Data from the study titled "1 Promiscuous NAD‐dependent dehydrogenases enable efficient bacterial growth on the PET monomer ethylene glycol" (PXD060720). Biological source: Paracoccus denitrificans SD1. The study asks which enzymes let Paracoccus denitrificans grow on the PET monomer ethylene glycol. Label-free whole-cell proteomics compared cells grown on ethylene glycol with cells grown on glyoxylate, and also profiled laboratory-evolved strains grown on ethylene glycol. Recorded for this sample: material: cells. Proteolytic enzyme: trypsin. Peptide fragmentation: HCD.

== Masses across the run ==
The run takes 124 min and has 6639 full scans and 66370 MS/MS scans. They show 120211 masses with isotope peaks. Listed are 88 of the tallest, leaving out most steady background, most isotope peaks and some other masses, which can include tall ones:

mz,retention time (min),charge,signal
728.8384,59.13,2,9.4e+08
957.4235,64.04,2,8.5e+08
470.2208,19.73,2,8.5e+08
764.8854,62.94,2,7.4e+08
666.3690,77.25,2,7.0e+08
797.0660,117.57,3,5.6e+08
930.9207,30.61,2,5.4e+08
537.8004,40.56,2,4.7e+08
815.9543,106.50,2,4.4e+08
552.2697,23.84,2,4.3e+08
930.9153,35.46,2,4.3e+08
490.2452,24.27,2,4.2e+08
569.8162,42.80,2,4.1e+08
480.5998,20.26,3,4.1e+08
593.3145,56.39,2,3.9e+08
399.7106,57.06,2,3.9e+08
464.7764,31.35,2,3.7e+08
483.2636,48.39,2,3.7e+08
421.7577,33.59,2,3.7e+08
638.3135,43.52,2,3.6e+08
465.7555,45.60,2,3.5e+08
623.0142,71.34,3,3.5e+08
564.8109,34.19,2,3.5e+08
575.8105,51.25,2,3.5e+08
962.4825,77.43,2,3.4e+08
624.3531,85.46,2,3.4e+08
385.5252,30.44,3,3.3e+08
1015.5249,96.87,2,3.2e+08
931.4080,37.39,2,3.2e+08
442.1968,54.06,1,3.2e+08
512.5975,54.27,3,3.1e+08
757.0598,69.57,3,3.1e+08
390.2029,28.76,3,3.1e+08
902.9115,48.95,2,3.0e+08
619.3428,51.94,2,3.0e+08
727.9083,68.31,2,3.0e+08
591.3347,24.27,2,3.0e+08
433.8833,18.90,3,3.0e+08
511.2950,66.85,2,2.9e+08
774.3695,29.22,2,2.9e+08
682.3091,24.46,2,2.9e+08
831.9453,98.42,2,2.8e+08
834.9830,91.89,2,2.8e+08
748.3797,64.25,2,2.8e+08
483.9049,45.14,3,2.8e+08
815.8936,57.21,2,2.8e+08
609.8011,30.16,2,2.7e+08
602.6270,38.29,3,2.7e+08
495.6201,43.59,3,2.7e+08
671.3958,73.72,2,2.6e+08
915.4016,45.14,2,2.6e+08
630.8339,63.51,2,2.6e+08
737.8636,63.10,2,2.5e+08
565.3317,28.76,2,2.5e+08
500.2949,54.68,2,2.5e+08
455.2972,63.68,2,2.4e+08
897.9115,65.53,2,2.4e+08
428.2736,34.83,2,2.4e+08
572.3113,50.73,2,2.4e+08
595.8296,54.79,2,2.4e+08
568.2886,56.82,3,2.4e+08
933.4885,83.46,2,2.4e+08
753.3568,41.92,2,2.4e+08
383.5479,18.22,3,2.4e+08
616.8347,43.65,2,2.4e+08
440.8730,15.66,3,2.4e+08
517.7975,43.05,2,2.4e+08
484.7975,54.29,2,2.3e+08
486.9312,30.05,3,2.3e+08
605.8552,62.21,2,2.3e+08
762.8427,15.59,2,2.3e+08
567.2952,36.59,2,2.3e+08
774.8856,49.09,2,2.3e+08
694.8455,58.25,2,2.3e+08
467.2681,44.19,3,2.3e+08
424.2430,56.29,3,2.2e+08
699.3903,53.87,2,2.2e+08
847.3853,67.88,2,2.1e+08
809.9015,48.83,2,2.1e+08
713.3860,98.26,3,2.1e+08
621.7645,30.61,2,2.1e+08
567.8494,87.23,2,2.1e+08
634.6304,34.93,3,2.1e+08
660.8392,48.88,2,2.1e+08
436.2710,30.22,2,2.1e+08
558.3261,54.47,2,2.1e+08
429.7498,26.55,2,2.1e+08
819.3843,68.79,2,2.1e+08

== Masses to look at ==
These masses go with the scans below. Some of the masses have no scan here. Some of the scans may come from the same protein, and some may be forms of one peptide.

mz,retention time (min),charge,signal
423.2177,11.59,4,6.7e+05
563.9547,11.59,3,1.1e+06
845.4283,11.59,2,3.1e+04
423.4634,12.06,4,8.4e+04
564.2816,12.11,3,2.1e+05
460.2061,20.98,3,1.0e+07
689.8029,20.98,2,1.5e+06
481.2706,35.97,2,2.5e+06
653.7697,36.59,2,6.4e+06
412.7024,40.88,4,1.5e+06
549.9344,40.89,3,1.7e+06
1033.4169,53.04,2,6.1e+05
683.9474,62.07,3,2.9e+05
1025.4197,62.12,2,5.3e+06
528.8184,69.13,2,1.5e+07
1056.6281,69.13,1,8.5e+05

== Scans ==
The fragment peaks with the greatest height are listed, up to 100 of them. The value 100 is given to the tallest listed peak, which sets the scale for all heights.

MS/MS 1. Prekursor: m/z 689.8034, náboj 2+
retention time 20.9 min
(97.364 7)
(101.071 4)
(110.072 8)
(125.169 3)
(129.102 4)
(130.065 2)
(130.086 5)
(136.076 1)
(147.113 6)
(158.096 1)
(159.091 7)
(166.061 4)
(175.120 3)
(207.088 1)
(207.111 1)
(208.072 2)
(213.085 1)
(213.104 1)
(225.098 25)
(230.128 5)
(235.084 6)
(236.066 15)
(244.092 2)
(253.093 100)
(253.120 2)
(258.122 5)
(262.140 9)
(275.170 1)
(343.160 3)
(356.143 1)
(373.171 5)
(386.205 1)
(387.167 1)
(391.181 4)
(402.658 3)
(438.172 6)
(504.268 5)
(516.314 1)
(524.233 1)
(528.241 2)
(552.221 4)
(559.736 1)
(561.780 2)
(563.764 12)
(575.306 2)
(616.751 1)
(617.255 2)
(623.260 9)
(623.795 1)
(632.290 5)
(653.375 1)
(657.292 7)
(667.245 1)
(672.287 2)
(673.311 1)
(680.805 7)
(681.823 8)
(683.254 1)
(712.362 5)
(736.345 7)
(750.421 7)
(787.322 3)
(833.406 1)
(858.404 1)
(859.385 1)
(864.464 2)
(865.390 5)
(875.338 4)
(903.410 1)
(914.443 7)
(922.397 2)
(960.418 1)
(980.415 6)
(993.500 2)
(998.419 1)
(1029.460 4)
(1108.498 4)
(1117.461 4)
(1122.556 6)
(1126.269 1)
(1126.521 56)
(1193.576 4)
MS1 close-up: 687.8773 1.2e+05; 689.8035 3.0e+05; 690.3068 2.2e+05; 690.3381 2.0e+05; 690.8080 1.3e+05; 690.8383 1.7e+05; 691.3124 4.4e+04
Peptide call: DHPDMAHAIEDK
Confidence in the match: 99%
From: Protein RecA (recA, P95469)
Labelled peaks: y1 147.113; y2 262.140; y3 391.181; y4 504.268; y5 575.306; y6 712.362; y8 914.443; y9 1029.460; y10 1126.521; y10^2 563.764; y11^2 632.290; b2 253.093; b6 667.245; b7^2 402.658; b8 875.338; b8^2 438.172; b10 1117.461; b11^2 616.751; y1-18 129.102; y1-17 130.086; y3-18 373.171; y10-18 1108.498; b2-18 235.084; a2 225.098; prec-18^2 680.805; internal PD 213.085; internal PDMAH 552.221; internal PDMAHA 623.260; imm H 110.072; b11^2 isotope 617.255
Probably co-isolated: WAEENPHLQQK (2+), giving b2 258.122; y2 275.170; b3 387.167; y4 516.314; y5 653.375; y6 750.421; y7 864.464; y9 1122.556

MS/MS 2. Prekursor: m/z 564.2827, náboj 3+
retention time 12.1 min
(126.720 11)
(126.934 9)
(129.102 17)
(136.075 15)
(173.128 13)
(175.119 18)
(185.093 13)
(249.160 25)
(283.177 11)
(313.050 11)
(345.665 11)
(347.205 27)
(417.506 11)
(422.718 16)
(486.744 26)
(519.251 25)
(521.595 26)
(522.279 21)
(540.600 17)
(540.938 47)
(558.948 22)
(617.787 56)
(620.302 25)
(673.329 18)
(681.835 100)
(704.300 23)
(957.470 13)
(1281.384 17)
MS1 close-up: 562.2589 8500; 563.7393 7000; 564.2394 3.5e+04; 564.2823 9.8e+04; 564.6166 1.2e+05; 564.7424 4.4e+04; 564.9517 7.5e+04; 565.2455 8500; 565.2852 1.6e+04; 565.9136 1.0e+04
Peptide call: AGSIKDRDEVTGN[Deamidated]ATR
Confidence in the match: 90%
From: Protein RecA (recA, P95469)
Labelled peaks: y1 175.119; y3 347.205; y5 519.251; y6 620.302; y11^2 617.787; y12^2 681.835; y14^3 521.595; b9^2 486.744; y12-17^2 673.329

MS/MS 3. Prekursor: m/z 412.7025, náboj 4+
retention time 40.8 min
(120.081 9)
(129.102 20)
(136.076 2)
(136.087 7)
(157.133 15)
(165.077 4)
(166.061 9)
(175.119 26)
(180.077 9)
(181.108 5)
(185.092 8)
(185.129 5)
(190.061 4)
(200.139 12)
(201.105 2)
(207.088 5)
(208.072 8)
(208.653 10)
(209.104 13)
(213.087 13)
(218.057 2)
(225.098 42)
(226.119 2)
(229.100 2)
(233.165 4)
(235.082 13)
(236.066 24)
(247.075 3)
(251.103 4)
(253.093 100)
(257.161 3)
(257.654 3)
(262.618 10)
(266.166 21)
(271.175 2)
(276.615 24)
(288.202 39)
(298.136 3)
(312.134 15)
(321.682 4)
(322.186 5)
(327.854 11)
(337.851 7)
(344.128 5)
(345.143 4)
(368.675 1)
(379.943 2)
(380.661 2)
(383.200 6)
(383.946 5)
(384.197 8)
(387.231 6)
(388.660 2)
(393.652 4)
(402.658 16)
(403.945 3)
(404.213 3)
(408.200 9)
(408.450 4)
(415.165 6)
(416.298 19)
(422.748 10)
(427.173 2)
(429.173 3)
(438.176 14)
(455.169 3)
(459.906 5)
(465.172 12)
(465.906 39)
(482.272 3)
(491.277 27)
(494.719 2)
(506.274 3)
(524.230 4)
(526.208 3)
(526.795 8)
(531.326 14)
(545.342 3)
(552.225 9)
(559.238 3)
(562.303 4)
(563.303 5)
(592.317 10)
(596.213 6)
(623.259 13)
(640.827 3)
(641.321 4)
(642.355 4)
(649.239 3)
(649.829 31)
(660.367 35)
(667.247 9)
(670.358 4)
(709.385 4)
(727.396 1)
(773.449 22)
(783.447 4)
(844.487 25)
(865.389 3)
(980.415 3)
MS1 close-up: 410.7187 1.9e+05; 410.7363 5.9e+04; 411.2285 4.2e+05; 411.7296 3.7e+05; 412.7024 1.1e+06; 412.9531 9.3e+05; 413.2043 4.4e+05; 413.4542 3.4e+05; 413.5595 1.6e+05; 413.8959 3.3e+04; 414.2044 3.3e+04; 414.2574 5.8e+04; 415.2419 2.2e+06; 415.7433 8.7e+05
Relative to scan 1, the neutral mass is about 269.19 Da heavier. Recurring here: scan 1's b2, b6, b7^2 and b8^2. Shifted by that mass: that scan's y1 to 416.298 (y3 here), y2 to 531.326 (y4 here), y3 to 660.367 (y5 here), y4 to 773.449 (y6 here), y5 to 844.487 (y7 here).
Peptide call: DHPDMAHAIEDKIR
Confidence in the match: 99%
From: Protein RecA (recA, P95469)
Labelled peaks: y1 175.119; y2 288.202; y3 416.298; y3^2 208.653; y4 531.326; y4^2 266.166; y5 660.367; y6 773.449; y6^2 387.231; y7 844.487; y7^2 422.748; y8^2 491.277; y8^3 327.854; y9^2 526.795; y10^2 592.317; y11^2 649.829; y12^3 465.906; y13^4 383.946; b2 253.093; b4 465.172; b5 596.213; b6 667.247; b7^2 402.658; b8^2 438.176; b9^2 494.719; b10^2 559.238; y2-17 271.175; y3-17^2 200.139; y4-18^2 257.161; y4-17^2 257.654; y5-18 642.355; y5-18^2 321.682; y8-18^2 482.272; y11-18^2 640.827; y11-17^2 641.321; b2-18 235.082; b6-18 649.239; b7-18^2 393.652; b8-18^2 429.173; a2 225.098; prec-18^4 408.200; prec-17^4 408.450; internal AI-28 157.133; internal AH-28 181.108; internal PD-28 185.092; internal AI 185.129; internal AH 209.104; internal PD 213.087; internal DM 247.075; internal HAI 322.186; internal PDM 344.128; internal PDMA 415.165; internal DMAH 455.169; internal PDMAH 552.225; internal PDMAHA 623.259; y13^4 isotope 384.197

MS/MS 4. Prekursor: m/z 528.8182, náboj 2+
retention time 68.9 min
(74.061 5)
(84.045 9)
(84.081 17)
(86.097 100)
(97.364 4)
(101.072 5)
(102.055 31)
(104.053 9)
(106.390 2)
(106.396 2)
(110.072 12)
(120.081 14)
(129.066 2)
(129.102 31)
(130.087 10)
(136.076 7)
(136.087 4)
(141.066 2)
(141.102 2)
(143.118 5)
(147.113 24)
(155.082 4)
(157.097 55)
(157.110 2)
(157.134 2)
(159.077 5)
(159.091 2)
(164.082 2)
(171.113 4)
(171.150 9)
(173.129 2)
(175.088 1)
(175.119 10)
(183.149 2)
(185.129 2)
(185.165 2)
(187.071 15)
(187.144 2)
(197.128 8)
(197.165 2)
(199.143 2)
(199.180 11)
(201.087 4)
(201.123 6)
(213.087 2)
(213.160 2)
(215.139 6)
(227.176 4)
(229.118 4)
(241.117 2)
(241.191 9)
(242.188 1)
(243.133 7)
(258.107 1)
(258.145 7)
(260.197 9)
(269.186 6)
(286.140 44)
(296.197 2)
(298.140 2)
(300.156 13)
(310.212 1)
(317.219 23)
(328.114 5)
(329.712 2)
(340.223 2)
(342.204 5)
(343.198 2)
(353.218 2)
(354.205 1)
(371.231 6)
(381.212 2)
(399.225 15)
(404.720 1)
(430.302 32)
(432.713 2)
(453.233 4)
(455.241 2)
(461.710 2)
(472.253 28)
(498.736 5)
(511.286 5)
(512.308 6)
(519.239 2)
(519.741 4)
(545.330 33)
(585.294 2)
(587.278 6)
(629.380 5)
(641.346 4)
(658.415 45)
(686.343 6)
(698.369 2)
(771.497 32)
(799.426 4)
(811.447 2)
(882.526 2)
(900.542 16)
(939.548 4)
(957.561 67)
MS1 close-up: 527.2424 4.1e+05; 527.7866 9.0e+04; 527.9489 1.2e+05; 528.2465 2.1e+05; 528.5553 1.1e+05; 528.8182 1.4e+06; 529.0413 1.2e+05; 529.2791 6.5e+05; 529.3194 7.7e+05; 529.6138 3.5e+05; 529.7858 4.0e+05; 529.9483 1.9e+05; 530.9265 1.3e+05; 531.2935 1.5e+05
Peptide call: VGELIDLGIK
Confidence in the match: 99%
From: Protein RecA (recA, P95469)
Labelled peaks: y1 147.113; y2 260.197; y3 317.219; y4 430.302; y5 545.330; y6 658.415; y6^2 329.712; y7 771.497; y8 900.542; y9 957.561; b2 157.097; b3 286.140; b4 399.225; b5 512.308; y1-17 130.087; y2-18 242.188; y8-18 882.526; y9-18 939.548; b4-18 381.212; a2 129.102; a3 258.145; a4 371.231; internal LG-28 143.118; internal GE-28 159.077; internal LG 171.113; internal GE 187.071; internal LI-28 199.180; internal ID-28 201.123; internal EL-28 215.139; internal LI 227.176; internal ID 229.118; internal EL 243.133; internal GEL 300.156; internal LID 342.204; imm E-18 84.045; imm K-17 84.081; imm L/I 86.097; imm E 102.055

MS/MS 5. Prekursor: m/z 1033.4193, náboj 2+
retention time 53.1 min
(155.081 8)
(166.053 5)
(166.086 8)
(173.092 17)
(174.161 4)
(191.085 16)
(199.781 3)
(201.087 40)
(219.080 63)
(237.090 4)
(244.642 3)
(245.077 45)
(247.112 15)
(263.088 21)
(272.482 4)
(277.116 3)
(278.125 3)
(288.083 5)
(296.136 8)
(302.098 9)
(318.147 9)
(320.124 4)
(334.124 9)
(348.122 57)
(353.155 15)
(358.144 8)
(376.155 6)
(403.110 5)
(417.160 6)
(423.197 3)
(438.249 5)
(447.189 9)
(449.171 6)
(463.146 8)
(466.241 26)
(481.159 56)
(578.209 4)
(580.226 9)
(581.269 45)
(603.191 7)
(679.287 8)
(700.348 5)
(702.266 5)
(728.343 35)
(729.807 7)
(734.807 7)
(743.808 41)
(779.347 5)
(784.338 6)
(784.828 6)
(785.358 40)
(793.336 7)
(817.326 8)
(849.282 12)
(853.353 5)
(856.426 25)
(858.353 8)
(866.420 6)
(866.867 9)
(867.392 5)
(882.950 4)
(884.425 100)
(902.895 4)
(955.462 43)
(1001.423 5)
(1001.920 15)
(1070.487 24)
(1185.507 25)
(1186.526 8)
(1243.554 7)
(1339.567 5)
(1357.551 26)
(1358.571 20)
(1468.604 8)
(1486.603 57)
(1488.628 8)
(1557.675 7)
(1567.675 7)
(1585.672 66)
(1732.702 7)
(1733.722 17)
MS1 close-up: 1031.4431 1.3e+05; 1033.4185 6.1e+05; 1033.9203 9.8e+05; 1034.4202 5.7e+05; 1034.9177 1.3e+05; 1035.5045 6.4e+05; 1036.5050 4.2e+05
Peptide call: ASHGLDFGVADDGDEVM[Oxidation]AED
Confidence in the match: 99%
From: Protein RecA (recA, P95469)
Labelled peaks: y2 263.088; y3 334.124; y4 481.159; y5 580.226; b3 296.136; b4 353.155; b5 466.241; b6 581.269; b7 728.343; b8 785.358; b9 884.425; b10 955.462; b11 1070.487; b12 1185.507; b14 1357.551; b14^2 679.287; b15 1486.603; b15^2 743.808; b16 1585.672; b16^2 793.336; b17 1732.702; b17^2 866.867; y2-18 245.077; y4-64 417.160; y4-18 463.146; y8-64 817.326; b3-18 278.125; b9-18 866.420; b14-18 1339.567; b15-18 1468.604; b15-18^2 734.807; b16-18 1567.675; b16-18^2 784.338; a5 438.249; a9 856.426; a16 1557.675; prec-64^2 1001.423; internal AE-28 173.092; internal M[Oxidation]A-28 191.085; internal AE 201.087; internal M[Oxidation]A 219.080; internal VM[Oxidation] 247.112; internal DDG 288.083; internal ADD 302.098; internal VM[Oxidation]A 318.147; internal DFG 320.124; internal M[Oxidation]AE 348.122; internal EVM[Oxidation]-18 358.144; internal EVM[Oxidation] 376.155; internal DDGD 403.110; internal HGLD 423.197; internal EVM[Oxidation]A 447.189

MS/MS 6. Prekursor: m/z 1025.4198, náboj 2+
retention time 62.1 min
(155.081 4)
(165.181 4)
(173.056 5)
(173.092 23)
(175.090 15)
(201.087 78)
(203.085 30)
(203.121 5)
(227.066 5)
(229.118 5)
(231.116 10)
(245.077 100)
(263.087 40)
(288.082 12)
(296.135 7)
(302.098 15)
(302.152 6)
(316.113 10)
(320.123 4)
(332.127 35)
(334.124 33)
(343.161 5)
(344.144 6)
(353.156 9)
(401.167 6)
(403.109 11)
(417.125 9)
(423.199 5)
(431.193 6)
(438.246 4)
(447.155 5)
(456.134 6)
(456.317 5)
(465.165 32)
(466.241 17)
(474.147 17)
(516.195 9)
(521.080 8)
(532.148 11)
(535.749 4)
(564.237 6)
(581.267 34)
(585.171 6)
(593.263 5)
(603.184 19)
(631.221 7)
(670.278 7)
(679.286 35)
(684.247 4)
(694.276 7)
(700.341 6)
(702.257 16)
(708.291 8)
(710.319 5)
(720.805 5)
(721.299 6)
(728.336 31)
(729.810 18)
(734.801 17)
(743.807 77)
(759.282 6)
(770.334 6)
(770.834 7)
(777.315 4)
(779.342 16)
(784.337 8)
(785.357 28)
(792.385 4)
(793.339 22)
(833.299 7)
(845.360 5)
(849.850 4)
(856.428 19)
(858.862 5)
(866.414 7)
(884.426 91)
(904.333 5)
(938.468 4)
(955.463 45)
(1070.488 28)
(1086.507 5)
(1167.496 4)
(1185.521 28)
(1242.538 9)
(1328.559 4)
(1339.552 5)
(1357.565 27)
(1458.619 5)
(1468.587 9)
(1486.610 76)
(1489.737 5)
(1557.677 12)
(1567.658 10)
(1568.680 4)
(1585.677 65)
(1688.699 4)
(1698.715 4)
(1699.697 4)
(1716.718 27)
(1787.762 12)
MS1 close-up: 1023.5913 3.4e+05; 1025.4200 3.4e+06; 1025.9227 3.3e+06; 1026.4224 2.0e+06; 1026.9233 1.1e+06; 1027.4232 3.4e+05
Relative to scan 5, this peptide measures about 16.00 Da lighter. The peaks in common include that scan's b14, b14^2, b15, b15^2, b16, b16^2, y2 and y3. Moved by the same mass, divided by the ion's charge: that scan's b17 to 1716.718, b17^2 to 858.862, y4 to 465.165, y5 to 564.237.
Peptide call: ASHGLDFGVADDGDEVMAED
Confidence in the match: 99%
From: Protein RecA (recA, P95469)
Labelled peaks: y2 263.087; y3 334.124; y4 465.165; y5 564.237; b3 296.135; b4 353.156; b5 466.241; b6 581.267; b7 728.336; b8 785.357; b9 884.426; b10 955.463; b11 1070.488; b11^2 535.749; b12 1185.521; b12^2 593.263; b13 1242.538; b14 1357.565; b14^2 679.286; b15 1486.610; b15^2 743.807; b16 1585.677; b16^2 793.339; b17 1716.718; b17^2 858.862; b18 1787.762; y2-18 245.077; y3-18 316.113; y4-18 447.155; b7-18 710.319; b9-18 866.414; b12-18 1167.496; b14-18 1339.552; b14-18^2 670.278; b15-18 1468.587; b15-18^2 734.801; b16-18 1567.658; b16-18^2 784.337; b17-18 1698.715; b17-18^2 849.850; a5 438.246; a7 700.341; a9 856.428; a15 1458.619; a16 1557.677; internal DG 173.056; internal AE-28 173.092; internal MA-28 175.090; internal AE 201.087; internal MA 203.085; internal VM-28 203.121; internal LD 229.118; internal VM 231.116; internal DDG 288.082; internal ADD 302.098; internal VMA 302.152; internal DFG 320.123; internal MAE 332.127; internal GVAD 343.161; internal DEV 344.144; internal VADD 401.167; internal DDGD 403.109; internal DGDE 417.125; internal HGLD 423.199; internal EVMA 431.193

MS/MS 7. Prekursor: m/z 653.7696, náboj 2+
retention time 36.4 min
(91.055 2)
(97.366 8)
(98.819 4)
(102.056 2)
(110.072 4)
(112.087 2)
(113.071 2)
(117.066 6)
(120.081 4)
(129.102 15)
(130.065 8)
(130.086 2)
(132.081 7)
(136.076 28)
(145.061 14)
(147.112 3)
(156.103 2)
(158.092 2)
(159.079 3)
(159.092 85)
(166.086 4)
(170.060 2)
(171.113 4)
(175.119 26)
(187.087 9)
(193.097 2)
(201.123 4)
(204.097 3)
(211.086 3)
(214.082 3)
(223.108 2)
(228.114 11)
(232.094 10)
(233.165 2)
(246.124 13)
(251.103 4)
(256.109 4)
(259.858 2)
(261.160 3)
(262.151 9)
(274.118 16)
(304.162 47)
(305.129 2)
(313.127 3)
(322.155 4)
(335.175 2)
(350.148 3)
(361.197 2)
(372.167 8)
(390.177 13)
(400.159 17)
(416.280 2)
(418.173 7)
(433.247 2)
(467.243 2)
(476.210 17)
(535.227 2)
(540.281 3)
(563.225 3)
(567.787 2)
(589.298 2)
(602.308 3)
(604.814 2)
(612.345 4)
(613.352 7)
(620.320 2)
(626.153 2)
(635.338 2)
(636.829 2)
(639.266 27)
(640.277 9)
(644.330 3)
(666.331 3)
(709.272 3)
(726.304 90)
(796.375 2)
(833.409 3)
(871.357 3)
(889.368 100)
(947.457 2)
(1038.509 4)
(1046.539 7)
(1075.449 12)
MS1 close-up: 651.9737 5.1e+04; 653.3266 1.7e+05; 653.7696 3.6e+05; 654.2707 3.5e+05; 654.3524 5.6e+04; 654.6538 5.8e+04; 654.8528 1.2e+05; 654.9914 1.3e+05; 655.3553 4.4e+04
Peptide call: SGSWYSYGDER
Confidence in the match: 99%
From: Protein RecA (recA, P95469)
Labelled peaks: y1 175.119; y2 304.162; y4 476.210; y6 726.304; y7 889.368; y8 1075.449; b2 145.061; b3 232.094; b4 418.173; y1-17 158.092; y6-17 709.272; y7-18 871.357; b3-18 214.082; b4-18 400.159; b5-18 563.225; a2 117.066; a3 204.097; a4 390.177; internal YS-28 223.108; internal SW-28 246.124; internal YS 251.103; internal SW-18 256.109; internal SW 274.118; internal WY-28 322.155; internal WY 350.148; imm E 102.056; imm R-17 112.087; imm Y 136.076; imm W 159.092

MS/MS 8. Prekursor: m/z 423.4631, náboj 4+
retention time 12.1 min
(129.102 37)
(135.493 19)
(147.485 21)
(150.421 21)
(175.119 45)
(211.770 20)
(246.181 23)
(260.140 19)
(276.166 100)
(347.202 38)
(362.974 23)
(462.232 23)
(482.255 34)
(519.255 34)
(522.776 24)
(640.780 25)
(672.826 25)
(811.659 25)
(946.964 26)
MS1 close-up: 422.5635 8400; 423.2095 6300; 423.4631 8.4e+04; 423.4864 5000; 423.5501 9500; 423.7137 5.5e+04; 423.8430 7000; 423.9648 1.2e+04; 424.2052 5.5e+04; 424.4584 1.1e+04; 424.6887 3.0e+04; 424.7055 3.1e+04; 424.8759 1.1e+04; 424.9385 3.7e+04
The same neutral mass as scan 2, at another charge and at about the same time. The peaks in common include scan 2's y1, y3 and y5.
Peptide call: AGSIKDRDEVTGN[Deamidated]ATR
Confidence in the match: 90%
From: Protein RecA (recA, P95469)
Labelled peaks: y1 175.119; y2 276.166; y3 347.202; y4 462.232; y5 519.255; b13^2 672.826

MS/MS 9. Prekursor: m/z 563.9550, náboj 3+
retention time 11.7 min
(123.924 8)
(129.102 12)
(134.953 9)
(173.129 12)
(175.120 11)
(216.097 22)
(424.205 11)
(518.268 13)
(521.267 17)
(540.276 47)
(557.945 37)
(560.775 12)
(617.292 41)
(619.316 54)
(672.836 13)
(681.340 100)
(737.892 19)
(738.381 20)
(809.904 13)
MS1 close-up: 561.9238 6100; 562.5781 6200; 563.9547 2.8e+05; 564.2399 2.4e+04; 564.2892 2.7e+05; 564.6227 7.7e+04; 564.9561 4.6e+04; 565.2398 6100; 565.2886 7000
Compared with scan 2, the neutral mass is about 0.98 Da lighter. The peaks in common include that scan's y1. Moved by the same mass, divided by the ion's charge: that scan's y5 to 518.268, y6 to 619.316, y11^2 to 617.292, y12^2 to 681.340, y14^3 to 521.267.
Peptide call: AGSIKDRDEVTGNATR
Confidence in the match: 90%
From: Protein RecA (recA, P95469)
Labelled peaks: y1 175.120; y5 518.268; y6 619.316; y11^2 617.292; y12^2 681.340; y13^2 737.892; y14^3 521.267; y15^2 809.904; y15^3 540.276; b3 216.097; y12-17^2 672.836; prec-18^3 557.945

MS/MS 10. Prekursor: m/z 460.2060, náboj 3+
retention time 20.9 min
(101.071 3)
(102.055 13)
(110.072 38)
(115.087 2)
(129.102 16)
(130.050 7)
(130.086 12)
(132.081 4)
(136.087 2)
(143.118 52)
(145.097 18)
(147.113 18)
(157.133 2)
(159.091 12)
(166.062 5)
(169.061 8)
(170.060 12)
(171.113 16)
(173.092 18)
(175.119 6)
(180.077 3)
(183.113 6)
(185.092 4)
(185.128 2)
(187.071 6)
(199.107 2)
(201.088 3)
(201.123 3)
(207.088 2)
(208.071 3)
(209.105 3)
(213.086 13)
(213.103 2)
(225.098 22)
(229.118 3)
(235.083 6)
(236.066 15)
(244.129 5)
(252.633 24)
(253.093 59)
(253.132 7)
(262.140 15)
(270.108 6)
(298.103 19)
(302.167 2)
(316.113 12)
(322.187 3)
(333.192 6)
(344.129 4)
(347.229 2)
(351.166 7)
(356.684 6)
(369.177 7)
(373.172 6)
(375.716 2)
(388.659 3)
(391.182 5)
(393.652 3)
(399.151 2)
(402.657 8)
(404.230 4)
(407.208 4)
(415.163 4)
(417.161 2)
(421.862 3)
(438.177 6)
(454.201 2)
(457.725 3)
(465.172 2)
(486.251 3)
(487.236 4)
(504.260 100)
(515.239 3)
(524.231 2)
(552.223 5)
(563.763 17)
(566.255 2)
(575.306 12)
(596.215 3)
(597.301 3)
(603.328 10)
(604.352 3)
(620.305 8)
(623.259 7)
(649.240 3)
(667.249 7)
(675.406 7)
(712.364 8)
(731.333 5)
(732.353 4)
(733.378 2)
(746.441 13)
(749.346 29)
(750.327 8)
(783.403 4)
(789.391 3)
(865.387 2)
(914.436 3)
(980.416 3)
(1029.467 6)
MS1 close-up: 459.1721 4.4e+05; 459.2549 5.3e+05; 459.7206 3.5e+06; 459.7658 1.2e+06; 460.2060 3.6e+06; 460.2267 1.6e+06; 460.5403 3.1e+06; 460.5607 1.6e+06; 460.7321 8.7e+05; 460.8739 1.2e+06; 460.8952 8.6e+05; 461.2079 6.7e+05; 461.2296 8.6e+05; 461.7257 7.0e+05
The same neutral mass as scan 1, in a different charge state and at about the same time. The peaks in common include that scan's y2, y3, y4, y5, y6, y8, y9 and y10^2.
Peptide call: DHPDMAHAIEDK
Confidence in the match: 99%
From: Protein RecA (recA, P95469)
Labelled peaks: y1 147.113; y2 262.140; y3 391.182; y4 504.260; y4^2 252.633; y5 575.306; y6 712.364; y6^2 356.684; y7 783.403; y8 914.436; y8^2 457.725; y9 1029.467; y9^2 515.239; y10^2 563.763; y11^3 421.862; b2 253.093; b4 465.172; b5 596.215; b6 667.249; b7^2 402.657; b8^2 438.177; y1-18 129.102; y1-17 130.086; y2-18 244.129; y3-18 373.172; y4-18 486.251; y4-17 487.236; b2-18 235.083; b6-18 649.240; b7-18^2 393.652; a2 225.098; prec-18^3 454.201; internal AI-28 157.133; internal PD-28 185.092; internal AI 185.128; internal AH 209.105; internal PD 213.086; internal HAI 322.187; internal PDM 344.129; internal PDMA 415.163; internal PDMAH 552.223; internal PDMAHA 623.259; imm E 102.055; imm H 110.072

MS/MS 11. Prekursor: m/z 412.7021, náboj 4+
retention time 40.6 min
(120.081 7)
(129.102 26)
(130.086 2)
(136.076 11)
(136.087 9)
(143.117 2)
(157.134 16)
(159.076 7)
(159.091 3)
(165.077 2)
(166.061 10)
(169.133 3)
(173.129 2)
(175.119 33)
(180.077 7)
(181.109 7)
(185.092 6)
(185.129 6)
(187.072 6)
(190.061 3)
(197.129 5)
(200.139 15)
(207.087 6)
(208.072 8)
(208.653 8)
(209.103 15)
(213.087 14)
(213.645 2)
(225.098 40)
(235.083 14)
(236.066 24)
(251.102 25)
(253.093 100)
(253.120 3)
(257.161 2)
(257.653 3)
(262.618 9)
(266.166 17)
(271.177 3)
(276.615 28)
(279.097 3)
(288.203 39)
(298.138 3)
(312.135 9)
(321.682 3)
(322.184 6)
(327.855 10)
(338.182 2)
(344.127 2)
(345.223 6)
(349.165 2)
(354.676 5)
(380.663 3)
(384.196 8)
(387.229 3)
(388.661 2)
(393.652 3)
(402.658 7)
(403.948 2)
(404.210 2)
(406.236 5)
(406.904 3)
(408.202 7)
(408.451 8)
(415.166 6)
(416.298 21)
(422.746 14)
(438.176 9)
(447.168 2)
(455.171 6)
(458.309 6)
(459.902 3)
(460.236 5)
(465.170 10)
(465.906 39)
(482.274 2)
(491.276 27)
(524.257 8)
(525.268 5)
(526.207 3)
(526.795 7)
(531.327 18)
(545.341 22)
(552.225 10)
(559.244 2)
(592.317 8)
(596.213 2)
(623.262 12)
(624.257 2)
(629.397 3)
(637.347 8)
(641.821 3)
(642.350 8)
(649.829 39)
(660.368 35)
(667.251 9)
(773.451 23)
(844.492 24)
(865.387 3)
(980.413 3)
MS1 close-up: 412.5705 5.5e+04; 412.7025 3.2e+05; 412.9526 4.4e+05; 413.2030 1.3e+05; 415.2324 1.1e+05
The same precursor as scan 3 and at about the same time. The peaks in common include scan 3's y7, y7^2, y8^2, y8^3, y9^2, y10^2, y11^2 and y12^3.
Peptide call: DHPDMAHAIEDKIR
Confidence in the match: 99%
From: Protein RecA (recA, P95469)
Labelled peaks: y1 175.119; y2 288.203; y3 416.298; y3^2 208.653; y4 531.327; y4^2 266.166; y5 660.368; y6 773.451; y6^2 387.229; y7 844.492; y7^2 422.746; y8^2 491.276; y8^3 327.855; y9^2 526.795; y10^2 592.317; y11^2 649.829; y12^3 465.906; b2 253.093; b4 465.170; b5 596.213; b6 667.251; b7^2 402.658; b8^2 438.176; b10^2 559.244; y2-17 271.177; y3-17^2 200.139; y4-18^2 257.161; y4-17^2 257.653; y5-18 642.350; y5-18^2 321.682; y8-18^2 482.274; b2-18 235.083; b7-18^2 393.652; a2 225.098; prec-18^4 408.202; prec-17^4 408.451; internal AI-28 157.134; internal AH-28 181.109; internal PD-28 185.092; internal AI 185.129; internal AH 209.103; internal PD 213.087; internal HAI 322.184; internal PDM 344.127; internal PDMA 415.166; internal DMAH 455.171; internal PDMAH 552.225; internal PDMAHA 623.262

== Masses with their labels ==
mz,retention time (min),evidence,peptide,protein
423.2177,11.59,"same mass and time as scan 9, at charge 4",AGSIKDRDEVTGNATR,recA
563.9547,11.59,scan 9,AGSIKDRDEVTGNATR,recA
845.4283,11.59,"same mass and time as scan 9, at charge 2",AGSIKDRDEVTGNATR,recA
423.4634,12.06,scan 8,AGSIKDRDEVTGN[Deamidated]ATR,recA
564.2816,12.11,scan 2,AGSIKDRDEVTGN[Deamidated]ATR,recA
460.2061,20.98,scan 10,DHPDMAHAIEDK,recA
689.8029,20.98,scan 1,DHPDMAHAIEDK,recA
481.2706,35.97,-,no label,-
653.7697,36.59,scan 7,SGSWYSYGDER,recA
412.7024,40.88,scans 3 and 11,DHPDMAHAIEDKIR,recA
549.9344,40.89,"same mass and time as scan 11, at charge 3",DHPDMAHAIEDKIR,recA
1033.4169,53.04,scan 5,ASHGLDFGVADDGDEVM[Oxidation]AED,recA
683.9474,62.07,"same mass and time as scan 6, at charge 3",ASHGLDFGVADDGDEVMAED,recA
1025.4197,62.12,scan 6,ASHGLDFGVADDGDEVMAED,recA
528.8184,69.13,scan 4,VGELIDLGIK,recA
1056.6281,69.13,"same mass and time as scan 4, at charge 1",VGELIDLGIK,recA

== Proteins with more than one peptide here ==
- Scans 1, 2, 3, 4, 5, 6, 7, 8, 9, 10 and 11: 6 peptides of Protein RecA (recA, P95469). These scans cover residues 240-255, 283-292, 299-309 and 323-356 of its 356 residues.